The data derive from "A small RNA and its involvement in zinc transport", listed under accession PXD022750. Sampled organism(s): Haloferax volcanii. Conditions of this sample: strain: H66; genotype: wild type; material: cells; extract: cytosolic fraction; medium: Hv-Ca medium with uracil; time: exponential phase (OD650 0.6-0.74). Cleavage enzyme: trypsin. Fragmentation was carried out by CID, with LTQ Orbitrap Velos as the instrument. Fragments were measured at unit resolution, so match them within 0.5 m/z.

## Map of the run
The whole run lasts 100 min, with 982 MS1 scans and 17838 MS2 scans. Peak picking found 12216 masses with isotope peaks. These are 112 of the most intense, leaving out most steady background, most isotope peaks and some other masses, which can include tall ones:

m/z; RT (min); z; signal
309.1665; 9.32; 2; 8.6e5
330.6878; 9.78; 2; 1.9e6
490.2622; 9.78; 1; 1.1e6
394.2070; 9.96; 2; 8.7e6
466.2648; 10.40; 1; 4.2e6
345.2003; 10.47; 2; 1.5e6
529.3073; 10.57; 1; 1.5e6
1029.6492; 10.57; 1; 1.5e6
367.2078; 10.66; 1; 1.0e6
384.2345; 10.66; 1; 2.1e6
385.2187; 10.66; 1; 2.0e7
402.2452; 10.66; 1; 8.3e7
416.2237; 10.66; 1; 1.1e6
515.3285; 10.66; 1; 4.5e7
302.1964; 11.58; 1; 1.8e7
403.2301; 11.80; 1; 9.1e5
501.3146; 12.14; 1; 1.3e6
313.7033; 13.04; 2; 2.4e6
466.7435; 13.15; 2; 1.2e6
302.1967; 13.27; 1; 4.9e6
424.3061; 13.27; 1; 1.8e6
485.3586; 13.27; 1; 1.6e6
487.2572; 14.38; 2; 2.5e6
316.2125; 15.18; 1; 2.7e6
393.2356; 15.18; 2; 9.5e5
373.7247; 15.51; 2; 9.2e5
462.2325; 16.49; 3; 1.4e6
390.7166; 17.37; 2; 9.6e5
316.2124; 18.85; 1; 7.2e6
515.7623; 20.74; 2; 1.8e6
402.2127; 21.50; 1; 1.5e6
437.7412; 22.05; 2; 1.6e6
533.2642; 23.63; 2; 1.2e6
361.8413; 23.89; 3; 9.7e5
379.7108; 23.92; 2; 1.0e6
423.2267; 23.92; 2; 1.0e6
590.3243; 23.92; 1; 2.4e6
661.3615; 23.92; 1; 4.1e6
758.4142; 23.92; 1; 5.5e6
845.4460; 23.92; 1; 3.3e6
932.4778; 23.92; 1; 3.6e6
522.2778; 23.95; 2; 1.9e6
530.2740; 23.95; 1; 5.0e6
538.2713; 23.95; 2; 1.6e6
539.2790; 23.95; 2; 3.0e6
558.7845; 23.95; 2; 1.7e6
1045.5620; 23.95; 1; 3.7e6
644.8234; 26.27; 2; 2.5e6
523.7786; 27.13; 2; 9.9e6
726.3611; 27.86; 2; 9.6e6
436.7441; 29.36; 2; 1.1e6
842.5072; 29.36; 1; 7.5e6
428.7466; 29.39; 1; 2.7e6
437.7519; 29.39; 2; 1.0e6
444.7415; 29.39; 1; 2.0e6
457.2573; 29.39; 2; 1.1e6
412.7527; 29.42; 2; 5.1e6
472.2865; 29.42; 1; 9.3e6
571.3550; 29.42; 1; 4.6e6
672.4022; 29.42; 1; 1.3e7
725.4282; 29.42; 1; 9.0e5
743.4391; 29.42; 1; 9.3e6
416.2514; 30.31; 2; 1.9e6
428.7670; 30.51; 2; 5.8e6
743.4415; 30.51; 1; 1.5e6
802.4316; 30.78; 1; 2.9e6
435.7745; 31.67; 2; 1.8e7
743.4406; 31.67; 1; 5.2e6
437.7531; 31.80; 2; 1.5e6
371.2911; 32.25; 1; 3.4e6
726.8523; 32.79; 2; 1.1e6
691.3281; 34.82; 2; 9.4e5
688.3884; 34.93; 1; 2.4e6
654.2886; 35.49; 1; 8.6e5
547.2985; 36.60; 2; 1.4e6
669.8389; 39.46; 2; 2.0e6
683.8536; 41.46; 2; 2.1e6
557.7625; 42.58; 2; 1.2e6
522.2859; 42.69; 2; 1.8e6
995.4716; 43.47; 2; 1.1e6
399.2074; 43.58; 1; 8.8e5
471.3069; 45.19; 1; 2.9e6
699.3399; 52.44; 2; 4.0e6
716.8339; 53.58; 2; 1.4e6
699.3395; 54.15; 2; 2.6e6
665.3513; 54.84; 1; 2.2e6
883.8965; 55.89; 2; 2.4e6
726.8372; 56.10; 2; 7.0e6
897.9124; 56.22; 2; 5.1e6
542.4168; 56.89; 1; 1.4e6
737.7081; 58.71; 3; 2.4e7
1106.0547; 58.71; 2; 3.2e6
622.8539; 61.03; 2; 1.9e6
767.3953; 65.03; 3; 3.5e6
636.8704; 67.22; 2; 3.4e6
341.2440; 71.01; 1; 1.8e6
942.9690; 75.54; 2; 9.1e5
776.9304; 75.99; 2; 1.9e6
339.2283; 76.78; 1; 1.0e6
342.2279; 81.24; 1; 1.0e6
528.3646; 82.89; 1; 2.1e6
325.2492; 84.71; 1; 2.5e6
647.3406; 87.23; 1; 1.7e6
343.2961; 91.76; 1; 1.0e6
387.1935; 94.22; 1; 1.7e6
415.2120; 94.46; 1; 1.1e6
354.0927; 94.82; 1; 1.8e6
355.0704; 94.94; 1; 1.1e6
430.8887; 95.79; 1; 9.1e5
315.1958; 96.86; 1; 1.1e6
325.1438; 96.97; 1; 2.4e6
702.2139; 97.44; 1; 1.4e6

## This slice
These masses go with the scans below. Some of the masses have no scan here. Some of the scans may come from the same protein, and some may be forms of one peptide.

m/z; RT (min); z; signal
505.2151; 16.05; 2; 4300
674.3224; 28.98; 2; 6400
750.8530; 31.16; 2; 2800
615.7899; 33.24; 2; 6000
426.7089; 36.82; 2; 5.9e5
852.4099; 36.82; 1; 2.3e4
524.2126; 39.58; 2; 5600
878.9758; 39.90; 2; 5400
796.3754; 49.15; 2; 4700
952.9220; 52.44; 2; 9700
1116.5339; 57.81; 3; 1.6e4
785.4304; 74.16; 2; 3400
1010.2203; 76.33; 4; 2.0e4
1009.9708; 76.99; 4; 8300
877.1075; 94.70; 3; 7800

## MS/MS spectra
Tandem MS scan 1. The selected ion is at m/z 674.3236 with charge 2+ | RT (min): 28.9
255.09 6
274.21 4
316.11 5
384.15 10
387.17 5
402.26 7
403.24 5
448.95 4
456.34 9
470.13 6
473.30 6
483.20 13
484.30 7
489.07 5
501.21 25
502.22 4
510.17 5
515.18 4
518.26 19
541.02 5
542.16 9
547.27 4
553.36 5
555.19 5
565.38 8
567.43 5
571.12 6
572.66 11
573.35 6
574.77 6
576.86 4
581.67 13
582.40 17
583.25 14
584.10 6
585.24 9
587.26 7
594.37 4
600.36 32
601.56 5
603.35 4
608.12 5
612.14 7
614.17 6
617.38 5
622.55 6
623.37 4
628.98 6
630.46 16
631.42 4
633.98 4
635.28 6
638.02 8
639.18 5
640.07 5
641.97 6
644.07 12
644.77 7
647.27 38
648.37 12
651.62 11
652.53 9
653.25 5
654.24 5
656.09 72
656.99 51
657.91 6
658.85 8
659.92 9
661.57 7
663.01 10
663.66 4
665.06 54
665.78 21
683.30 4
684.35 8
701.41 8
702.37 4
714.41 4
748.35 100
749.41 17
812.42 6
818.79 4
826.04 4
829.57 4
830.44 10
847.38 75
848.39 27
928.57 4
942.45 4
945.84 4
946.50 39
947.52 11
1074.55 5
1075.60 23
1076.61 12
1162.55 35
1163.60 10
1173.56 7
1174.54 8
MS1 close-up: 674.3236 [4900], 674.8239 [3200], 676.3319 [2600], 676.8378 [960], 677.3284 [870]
Labelled peaks:
274.21	y2
403.24	y3
518.26	y4
647.27	y5
748.35	y6
847.38	y7
946.50	y8
1075.60	y9
1162.55	y10
402.26	b4
501.21	b5
600.36	b6
701.41	b7
830.44	b8
1074.55	b10
1173.56	b11
255.09	b3-H2O
384.15	b4-H2O
483.20	b5-H2O
683.30	b7-H2O
684.35	b7-NH3
812.42	b8-H2O
473.30	a5
665.06	precursor-H2O++
502.22	b5 13C
648.37	y5 13C
702.37	b7 13C
749.41	y6 13C
848.39	y7 13C
947.52	y8 13C
1076.61	y9 13C
1163.60	y10 13C
Ranked matches: {"NASEVVTEDEVR": "99%"}
Source protein: Tyrosine--tRNA ligase (tyrS, A0A558G8F8)

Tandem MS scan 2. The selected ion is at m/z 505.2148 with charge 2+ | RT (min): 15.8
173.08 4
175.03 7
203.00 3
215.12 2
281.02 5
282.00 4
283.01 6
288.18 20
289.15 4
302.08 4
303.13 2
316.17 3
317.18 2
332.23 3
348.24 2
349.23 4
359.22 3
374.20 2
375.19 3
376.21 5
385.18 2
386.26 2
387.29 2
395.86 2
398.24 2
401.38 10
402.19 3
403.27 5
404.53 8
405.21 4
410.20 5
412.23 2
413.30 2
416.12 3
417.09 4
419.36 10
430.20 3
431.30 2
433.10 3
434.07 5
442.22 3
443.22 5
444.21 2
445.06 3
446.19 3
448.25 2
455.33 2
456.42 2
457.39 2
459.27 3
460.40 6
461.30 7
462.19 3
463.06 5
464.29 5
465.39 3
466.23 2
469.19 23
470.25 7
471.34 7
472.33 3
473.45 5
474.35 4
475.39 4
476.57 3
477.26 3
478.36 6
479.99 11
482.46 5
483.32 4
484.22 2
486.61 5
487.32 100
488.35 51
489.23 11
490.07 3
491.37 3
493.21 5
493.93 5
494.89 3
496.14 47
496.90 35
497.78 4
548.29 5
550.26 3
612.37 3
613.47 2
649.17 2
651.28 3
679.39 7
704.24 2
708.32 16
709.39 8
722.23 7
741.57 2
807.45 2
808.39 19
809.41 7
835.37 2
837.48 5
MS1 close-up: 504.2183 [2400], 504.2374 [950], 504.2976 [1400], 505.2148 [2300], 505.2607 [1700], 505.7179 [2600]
Labelled peaks:
175.03	y1
288.18	y2
403.27	y3
651.28	y5
708.32	y6
419.36	y7++
173.08	b2
302.08	b3
359.22	b4
722.23	b7
835.37	b8
487.32	y4-NH3
704.24	b7-H2O
496.14	precursor-H2O++
709.39	y6 13C
Ranked matches: {"GDEGM(+15.99)TDLR": "60%"}
Source protein: Cob(I)yrinic acid a,c-diamide adenosyltransferase (JK351_13230, A0A8T5CFX3), if the peptide is right

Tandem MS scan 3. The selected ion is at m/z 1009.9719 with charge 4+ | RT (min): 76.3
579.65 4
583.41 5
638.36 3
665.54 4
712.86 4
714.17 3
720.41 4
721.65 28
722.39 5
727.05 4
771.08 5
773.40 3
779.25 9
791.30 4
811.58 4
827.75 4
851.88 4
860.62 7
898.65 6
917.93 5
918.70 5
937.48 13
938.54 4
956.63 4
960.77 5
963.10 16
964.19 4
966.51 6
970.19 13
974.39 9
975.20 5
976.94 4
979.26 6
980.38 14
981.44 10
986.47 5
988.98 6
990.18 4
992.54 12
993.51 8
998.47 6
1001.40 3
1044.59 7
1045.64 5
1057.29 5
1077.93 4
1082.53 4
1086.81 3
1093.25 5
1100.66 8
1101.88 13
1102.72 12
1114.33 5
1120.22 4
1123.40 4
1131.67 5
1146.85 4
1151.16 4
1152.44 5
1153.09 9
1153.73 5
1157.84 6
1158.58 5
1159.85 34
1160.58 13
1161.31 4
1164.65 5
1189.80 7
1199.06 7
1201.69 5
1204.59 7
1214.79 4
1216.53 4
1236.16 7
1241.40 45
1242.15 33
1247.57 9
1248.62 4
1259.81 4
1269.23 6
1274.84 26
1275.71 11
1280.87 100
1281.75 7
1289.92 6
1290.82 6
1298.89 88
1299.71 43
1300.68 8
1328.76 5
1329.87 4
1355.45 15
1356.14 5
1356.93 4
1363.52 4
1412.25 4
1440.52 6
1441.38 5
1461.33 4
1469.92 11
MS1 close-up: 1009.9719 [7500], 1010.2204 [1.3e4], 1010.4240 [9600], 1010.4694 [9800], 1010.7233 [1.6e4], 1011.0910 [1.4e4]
Labelled peaks:
638.36	y6
963.10	y18++
1101.88	y20++
1159.85	y21++
1241.40	y22++
1298.89	y23++
1355.45	y24++
1247.57	y33+++
583.41	b5
1100.66	b9
721.65	b13++
779.25	b14++
937.48	y9 or b8
Ranked matches: {"VVVERPEQYGGNLDYDDYETLEADLESGELHPADAK": "99%"}
Source protein: Tyrosine--tRNA ligase (tyrS, A0A558G8F8)

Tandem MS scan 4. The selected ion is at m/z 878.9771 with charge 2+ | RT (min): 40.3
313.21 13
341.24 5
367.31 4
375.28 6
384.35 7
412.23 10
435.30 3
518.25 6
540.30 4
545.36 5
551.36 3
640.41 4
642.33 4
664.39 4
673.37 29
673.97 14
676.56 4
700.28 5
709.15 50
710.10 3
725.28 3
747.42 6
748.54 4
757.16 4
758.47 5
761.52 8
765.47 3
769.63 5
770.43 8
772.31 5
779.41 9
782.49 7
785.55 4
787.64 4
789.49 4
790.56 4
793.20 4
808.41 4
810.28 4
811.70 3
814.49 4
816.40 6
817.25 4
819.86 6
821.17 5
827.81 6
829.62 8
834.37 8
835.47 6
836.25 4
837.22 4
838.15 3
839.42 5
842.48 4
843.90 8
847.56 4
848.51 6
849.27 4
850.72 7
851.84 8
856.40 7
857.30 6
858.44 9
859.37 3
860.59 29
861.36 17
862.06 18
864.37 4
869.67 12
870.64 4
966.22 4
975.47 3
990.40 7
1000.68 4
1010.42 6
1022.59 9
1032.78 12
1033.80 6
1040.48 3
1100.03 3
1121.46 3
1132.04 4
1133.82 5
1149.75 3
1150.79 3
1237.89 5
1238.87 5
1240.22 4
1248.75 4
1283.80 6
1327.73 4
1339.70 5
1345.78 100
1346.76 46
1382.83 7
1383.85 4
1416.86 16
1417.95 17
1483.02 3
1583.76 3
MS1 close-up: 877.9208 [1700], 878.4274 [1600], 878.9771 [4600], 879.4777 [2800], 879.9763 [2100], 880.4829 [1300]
Labelled peaks:
375.28	y3
545.36	y5
1032.78	y10
1248.75	y12
1345.78	y13
673.37	y13++
1416.86	y14
709.15	y14++
341.24	b4
412.23	b5
782.49	b9
1283.80	b14
1382.83	b15
1327.73	y13-H2O
313.21	a4
384.35	a5
1033.80	y10 13C
1346.76	y13 13C
1383.85	b15 13C
1417.95	y14 13C
Ranked matches: {"VAAVAPDTGVETTAVVTR": "99%"}
Source protein: ABC transporter permease (JK351_01680, A0A8T5CIG6)

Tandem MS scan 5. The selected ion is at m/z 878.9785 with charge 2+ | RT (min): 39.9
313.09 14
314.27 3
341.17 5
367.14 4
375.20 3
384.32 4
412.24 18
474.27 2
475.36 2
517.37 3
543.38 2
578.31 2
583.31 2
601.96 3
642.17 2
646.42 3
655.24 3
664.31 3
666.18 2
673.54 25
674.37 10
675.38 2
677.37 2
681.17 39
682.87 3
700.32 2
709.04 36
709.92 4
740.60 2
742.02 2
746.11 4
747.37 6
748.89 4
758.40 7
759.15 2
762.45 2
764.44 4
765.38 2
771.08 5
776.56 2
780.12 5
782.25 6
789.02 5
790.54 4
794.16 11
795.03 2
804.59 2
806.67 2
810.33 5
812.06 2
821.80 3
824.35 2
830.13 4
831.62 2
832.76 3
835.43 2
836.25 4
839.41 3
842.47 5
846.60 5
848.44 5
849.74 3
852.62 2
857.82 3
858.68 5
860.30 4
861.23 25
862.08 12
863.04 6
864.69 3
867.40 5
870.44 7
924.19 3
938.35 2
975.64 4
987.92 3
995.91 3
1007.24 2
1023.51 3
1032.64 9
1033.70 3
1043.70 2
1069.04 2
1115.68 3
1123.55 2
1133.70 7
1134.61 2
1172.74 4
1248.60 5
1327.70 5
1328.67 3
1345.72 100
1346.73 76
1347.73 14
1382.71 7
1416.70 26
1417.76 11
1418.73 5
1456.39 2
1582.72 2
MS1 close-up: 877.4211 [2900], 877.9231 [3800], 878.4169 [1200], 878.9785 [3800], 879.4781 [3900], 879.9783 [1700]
Same precursor as scan 4 and at about the same time. The peaks in common include that scan's b15, y3, y10, y12, y13, y13++, y14 and y14++.
Labelled peaks:
375.20	y3
474.27	y4
646.42	y6
747.37	y7
1032.64	y10
1248.60	y12
1345.72	y13
673.54	y13++
1416.70	y14
709.04	y14++
758.40	y15++
794.16	y16++
341.17	b4
412.24	b5
1382.71	b15
1582.72	b17
1115.68	y11-H2O
1327.70	y13-H2O
764.44	b9-H2O
313.09	a4
384.32	a5
1033.70	y10 13C
1346.73	y13 13C
1417.76	y14 13C
Ranked matches: {"VAAVAPDTGVETTAVVTR": "99%"}
Source protein: ABC transporter permease (JK351_01680, A0A8T5CIG6)

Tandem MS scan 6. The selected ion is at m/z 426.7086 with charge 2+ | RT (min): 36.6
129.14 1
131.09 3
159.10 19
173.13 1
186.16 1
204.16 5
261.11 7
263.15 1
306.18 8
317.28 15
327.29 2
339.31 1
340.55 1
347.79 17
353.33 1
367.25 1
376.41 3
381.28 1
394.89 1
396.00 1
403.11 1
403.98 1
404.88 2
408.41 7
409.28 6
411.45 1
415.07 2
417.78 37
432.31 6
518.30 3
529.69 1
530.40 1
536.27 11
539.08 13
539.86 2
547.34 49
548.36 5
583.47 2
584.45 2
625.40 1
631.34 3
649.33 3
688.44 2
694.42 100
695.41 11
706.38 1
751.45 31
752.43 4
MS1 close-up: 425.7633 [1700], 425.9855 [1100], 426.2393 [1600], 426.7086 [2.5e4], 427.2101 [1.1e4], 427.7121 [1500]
Labelled peaks:
204.16	y2
317.28	y3
432.31	y4
547.34	y5
694.42	y6
347.79	y6++
751.45	y7
376.41	y7++
159.10	b2
306.18	b3
536.27	b5
649.33	b6
518.30	b5-H2O
631.34	b6-H2O
131.09	a2
417.78	precursor-H2O++
548.36	y5 13C
695.41	y6 13C
752.43	y7 13C
Ranked matches: {"TGFDDLGK": "99%"}
Source protein: Uncharacterized protein HVO_1289 (HVO_1289, D4GXC5)

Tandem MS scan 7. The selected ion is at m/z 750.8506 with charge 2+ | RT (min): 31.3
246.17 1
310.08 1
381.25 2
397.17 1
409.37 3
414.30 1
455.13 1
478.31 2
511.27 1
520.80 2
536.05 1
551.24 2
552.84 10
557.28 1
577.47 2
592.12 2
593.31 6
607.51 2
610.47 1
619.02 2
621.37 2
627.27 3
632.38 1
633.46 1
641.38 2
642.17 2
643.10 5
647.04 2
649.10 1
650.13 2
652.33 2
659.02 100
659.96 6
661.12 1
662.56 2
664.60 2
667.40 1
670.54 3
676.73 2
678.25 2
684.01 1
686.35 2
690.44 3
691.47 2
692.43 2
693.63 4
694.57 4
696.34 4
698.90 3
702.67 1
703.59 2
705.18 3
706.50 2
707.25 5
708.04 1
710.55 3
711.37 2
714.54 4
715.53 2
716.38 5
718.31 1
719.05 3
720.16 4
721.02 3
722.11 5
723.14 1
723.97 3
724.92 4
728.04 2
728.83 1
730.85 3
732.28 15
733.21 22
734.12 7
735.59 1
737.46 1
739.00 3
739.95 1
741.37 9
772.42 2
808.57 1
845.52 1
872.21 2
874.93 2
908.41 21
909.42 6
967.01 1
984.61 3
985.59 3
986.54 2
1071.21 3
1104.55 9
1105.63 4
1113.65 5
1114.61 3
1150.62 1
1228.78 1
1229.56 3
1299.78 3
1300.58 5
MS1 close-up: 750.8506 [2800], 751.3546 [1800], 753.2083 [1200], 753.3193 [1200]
Labelled peaks:
696.34	y6
908.41	y8
1104.55	y10
552.84	y10++
659.02	y12++
593.31	b6
690.44	b7
741.37	precursor-H2O++
909.42	y8 13C
1105.63	y10 13C
Ranked matches: {"LAPDPVPDSM(+15.99)TDAR": "99%"}
Source protein: Hydrogenase maturation nickel metallochaperone HypA (JK351_16140, A0A8T5CQV6)

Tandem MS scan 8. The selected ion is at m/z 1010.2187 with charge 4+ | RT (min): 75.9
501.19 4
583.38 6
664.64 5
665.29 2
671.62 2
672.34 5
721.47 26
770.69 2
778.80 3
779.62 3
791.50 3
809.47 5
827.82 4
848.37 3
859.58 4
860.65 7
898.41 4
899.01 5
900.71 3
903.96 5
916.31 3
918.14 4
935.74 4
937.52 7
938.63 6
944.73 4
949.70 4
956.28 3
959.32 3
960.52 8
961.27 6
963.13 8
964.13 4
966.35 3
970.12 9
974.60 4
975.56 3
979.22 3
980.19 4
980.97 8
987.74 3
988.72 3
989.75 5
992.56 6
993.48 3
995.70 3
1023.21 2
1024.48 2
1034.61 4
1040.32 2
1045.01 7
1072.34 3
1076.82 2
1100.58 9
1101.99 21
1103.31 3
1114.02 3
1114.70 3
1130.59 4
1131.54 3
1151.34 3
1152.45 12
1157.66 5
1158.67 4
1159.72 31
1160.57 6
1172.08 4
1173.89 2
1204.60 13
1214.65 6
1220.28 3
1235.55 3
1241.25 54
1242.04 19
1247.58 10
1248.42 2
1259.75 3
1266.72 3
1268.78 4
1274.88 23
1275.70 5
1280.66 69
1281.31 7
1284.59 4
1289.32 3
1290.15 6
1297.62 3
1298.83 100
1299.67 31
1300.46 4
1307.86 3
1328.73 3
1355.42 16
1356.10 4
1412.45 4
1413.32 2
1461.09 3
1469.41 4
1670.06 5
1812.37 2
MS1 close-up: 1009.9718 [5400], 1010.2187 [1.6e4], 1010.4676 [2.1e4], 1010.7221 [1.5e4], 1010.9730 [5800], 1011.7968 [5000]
Labelled peaks:
501.19	y5
1024.48	y10
1266.72	y12
963.13	y18++
1101.99	y20++
1159.72	y21++
1241.25	y22++
1298.83	y23++
1355.42	y24++
1469.41	y27++
1152.45	y31+++
1204.60	y32+++
1247.58	y33+++
1280.66	y34+++
583.38	b5
809.47	b7
1100.58	b9
1157.66	b10
1214.65	b11
721.47	b13++
1172.08	b20++
1158.67	b10 13C
Ranked matches: {"VVVERPEQYGGNLDYDDYETLEADLESGELHPADAK selected as M+1": "85%"}
Source protein: Tyrosine--tRNA ligase (tyrS, A0A558G8F8)

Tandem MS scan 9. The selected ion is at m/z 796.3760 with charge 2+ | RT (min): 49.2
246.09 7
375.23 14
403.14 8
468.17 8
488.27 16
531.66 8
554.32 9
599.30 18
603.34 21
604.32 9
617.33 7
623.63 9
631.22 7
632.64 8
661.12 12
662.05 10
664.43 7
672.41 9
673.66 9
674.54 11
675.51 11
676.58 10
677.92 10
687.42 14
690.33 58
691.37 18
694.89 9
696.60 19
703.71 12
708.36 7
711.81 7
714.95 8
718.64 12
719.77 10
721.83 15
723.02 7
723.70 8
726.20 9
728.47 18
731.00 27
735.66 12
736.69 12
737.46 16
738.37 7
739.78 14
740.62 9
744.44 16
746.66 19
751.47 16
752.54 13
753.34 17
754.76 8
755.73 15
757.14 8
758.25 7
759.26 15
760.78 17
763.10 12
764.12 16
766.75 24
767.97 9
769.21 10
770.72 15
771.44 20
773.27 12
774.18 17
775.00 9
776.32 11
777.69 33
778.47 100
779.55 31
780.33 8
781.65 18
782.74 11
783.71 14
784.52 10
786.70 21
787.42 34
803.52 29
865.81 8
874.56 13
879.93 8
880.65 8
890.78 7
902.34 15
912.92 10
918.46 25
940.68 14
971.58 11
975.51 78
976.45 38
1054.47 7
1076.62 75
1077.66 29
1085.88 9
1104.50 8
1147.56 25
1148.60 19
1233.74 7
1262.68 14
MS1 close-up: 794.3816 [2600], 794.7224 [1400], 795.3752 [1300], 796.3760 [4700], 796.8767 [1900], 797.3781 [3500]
Labelled peaks:
246.09	y2
375.23	y3
603.34	y5
690.33	y6
803.52	y7
918.46	y8
975.51	y9
1076.62	y10
1147.56	y11
1262.68	y12
617.33	b6
1104.50	b11
672.41	y6-H2O
599.30	b6-H2O
771.44	b8-H2O
488.27	y4 or a5
787.42	precursor-H2O++
604.32	y5 13C
691.37	y6 13C
976.45	y9 13C
1077.66	y10 13C
1148.60	y11 13C
Ranked matches: {"ISEDATGDLSDLEAR": "99%"}
Source protein: siroheme decarboxylase (JK351_08270, A0A8T5C053)

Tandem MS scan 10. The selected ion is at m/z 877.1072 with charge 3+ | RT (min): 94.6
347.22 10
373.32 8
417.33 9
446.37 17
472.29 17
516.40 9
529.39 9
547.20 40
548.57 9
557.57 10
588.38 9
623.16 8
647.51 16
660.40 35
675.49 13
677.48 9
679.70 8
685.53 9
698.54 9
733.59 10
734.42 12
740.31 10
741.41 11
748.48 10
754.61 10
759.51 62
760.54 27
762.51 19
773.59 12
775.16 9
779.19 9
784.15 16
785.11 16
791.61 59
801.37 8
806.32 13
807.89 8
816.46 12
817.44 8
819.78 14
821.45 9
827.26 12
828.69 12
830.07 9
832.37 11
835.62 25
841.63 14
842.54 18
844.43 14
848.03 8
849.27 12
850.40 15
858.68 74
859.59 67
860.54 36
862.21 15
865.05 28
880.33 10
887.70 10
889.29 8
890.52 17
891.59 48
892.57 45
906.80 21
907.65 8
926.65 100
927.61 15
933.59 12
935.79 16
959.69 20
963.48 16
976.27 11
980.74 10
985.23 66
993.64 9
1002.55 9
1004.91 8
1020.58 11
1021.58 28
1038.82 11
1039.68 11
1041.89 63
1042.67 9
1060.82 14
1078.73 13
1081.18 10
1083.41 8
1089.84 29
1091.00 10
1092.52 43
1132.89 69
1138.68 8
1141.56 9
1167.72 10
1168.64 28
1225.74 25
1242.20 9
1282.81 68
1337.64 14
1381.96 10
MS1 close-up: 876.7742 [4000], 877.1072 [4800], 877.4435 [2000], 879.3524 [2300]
Labelled peaks: nothing assigned
Ranked matches: none found

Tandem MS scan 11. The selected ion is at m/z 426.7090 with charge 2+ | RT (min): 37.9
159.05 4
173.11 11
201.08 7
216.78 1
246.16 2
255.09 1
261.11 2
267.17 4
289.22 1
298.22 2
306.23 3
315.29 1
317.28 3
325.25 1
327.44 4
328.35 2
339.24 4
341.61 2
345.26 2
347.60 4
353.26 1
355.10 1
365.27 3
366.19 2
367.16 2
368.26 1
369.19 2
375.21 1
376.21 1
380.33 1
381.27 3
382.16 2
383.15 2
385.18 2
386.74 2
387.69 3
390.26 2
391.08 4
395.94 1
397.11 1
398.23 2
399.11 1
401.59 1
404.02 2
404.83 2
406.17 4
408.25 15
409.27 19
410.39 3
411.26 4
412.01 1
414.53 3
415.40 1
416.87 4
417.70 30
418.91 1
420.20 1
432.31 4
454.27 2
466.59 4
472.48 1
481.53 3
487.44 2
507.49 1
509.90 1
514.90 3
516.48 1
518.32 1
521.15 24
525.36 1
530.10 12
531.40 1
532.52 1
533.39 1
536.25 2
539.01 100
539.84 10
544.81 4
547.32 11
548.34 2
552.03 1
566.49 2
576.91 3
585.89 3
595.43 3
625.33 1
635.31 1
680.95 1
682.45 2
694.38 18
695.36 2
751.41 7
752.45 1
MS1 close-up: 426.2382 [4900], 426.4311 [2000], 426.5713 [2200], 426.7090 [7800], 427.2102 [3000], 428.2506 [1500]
Same precursor as scan 6. Recurring here: that scan's b2, b3, b5, y3, y4, y5, y6 and y7.
Labelled peaks:
317.28	y3
432.31	y4
547.32	y5
694.38	y6
751.41	y7
159.05	b2
306.23	b3
536.25	b5
417.70	precursor-H2O++
548.34	y5 13C
695.36	y6 13C
752.45	y7 13C
Ranked matches: {"TGFDDLGK": "99%"}
Source protein: Uncharacterized protein HVO_1289 (HVO_1289, D4GXC5)

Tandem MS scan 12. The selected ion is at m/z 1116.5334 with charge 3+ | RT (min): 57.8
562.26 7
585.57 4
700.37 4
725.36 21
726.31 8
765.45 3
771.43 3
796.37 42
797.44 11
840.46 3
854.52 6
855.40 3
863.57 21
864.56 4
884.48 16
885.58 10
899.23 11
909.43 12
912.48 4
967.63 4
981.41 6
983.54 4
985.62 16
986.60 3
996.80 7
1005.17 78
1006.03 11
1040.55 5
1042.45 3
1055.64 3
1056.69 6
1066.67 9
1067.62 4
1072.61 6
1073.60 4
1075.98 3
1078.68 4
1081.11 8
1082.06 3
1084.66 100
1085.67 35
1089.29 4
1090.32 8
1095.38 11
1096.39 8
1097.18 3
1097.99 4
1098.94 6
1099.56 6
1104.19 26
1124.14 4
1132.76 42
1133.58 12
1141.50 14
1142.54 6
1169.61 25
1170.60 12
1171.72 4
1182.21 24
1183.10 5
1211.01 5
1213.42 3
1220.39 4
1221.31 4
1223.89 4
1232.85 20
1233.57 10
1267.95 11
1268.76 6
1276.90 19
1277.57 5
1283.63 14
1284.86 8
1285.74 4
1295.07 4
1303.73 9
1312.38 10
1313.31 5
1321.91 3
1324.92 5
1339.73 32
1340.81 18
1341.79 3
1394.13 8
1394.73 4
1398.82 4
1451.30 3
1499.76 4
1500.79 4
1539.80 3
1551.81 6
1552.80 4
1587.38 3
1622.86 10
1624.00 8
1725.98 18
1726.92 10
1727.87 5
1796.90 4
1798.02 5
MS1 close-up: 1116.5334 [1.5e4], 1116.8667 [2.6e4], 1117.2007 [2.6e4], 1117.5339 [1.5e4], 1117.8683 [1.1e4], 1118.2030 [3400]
Labelled peaks: nothing assigned
Ranked matches: no peptide assigned

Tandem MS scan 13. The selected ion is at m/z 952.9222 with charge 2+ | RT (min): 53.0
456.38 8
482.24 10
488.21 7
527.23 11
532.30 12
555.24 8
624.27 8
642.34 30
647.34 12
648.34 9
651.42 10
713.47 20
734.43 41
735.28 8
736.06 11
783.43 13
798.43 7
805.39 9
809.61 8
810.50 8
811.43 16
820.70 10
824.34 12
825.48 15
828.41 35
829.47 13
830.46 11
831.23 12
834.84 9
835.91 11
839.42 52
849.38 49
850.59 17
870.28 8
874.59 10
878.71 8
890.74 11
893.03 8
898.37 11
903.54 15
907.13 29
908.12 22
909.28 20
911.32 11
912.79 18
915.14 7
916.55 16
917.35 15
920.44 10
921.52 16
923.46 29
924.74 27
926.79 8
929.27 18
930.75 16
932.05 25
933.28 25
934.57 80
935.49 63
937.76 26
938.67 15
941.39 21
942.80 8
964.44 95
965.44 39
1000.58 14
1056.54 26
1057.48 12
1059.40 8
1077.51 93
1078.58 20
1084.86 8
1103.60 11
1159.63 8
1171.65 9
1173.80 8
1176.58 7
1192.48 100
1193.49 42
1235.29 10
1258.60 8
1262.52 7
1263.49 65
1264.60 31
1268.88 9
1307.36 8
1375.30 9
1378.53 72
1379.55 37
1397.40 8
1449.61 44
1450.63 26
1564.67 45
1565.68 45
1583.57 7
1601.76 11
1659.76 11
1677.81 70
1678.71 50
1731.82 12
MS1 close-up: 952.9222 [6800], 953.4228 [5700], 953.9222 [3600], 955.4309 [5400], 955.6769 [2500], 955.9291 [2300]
Labelled peaks:
532.30	y4
647.34	y5
734.43	y6
849.38	y7
964.44	y8
1077.51	y9
1192.48	y10
1263.49	y11
1378.53	y12
1449.61	y13
1564.67	y14
1677.81	y15
839.42	y15++
903.54	y16++
456.38	b4
527.23	b5
642.34	b6
713.47	b7
828.41	b8
941.39	b9
1056.54	b10
1171.65	b11
1258.60	b12
1601.76	b15
1659.76	y15-H2O
624.27	b6-H2O
811.43	b8-NH3
923.46	b9-H2O
1583.57	b15-H2O
735.28	y6 13C
829.47	b8 13C
965.44	y8 13C
1057.48	b10 13C
1078.58	y9 13C
1193.49	y10 13C
1264.60	y11 13C
1379.55	y12 13C
1450.63	y13 13C
1565.68	y14 13C
1678.71	y15 13C
Ranked matches: {"VQIDADADLDDSDDLER": "99%"}
Source protein: Uncharacterized protein HVO_1289 (HVO_1289, D4GXC5)

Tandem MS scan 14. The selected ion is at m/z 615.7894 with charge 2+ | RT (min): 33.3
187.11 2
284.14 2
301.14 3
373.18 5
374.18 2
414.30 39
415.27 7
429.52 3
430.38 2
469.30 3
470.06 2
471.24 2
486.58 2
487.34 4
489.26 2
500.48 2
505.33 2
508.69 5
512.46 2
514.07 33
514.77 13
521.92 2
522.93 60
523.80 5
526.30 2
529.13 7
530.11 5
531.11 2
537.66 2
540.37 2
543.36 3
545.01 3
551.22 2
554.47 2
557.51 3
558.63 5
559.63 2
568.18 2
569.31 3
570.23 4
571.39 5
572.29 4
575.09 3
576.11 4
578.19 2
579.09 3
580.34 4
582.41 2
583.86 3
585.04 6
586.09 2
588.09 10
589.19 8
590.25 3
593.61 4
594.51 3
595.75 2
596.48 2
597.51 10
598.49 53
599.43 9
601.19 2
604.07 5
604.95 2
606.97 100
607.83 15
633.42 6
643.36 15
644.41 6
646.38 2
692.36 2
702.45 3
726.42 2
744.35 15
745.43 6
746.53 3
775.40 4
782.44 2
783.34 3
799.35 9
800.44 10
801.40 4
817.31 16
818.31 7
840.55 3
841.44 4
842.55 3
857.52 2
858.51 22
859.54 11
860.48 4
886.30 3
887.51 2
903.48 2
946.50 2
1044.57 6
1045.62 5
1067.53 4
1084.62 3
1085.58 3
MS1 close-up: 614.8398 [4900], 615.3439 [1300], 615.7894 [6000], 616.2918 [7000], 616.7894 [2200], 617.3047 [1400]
Labelled peaks:
414.30	y4
643.36	y6
744.35	y7
858.51	y8
1044.57	y9
522.93	y9++
187.11	b2
373.18	b3
487.34	b4
817.31	b7
1084.62	b10
726.42	y7-H2O
841.44	y8-NH3
570.23	b5-H2O
799.35	b7-H2O
1067.53	b10-NH3
606.97	precursor-H2O++
415.27	y4 13C
644.41	y6 13C
745.43	y7 13C
818.31	b7 13C
859.54	y8 13C
1045.62	y9 13C
Ranked matches: {"GEWNTNDPGLK": "99%"}
Source protein: Ribonuclease HI family protein (JK351_11175, A0A8T5D392)

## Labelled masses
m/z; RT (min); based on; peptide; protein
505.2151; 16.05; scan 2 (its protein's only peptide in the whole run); GDEGM(+15.99)TDLR (uncertain); Cob(I)yrinic acid a,c-diamide adenosyltransferase (A0A8T5CFX3), if the peptide is right (rests on one peptide)
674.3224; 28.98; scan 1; NASEVVTEDEVR; tyrS
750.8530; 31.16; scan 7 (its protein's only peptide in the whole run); LAPDPVPDSM(+15.99)TDAR; Hydrogenase maturation nickel metallochaperone HypA (A0A8T5CQV6) (rests on one peptide)
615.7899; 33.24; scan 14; GEWNTNDPGLK; Ribonuclease HI family protein (A0A8T5D392)
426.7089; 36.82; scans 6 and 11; TGFDDLGK; HVO_1289
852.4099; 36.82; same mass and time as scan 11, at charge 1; TGFDDLGK; HVO_1289
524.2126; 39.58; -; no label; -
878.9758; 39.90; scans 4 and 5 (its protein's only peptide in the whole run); VAAVAPDTGVETTAVVTR; ABC transporter permease (A0A8T5CIG6) (rests on one peptide)
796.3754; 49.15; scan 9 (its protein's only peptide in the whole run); ISEDATGDLSDLEAR; siroheme decarboxylase (A0A8T5C053) (rests on one peptide)
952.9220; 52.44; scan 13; VQIDADADLDDSDDLER; HVO_1289
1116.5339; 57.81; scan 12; no label; -
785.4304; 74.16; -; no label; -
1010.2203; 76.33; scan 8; VVVERPEQYGGNLDYDDYETLEADLESGELHPADAK selected as M+1; tyrS
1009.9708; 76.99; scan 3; VVVERPEQYGGNLDYDDYETLEADLESGELHPADAK; tyrS
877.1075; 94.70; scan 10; no label; -

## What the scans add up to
- Scans 1, 3 and 8: 2 peptides of Tyrosine--tRNA ligase (tyrS, A0A558G8F8). These scans cover residues 10-21 and 273-308 of its 328 residues.
- Scans 6, 11 and 13: 2 peptides of Uncharacterized protein HVO_1289 (HVO_1289, D4GXC5). These scans cover residues 60-84 of its 132 residues.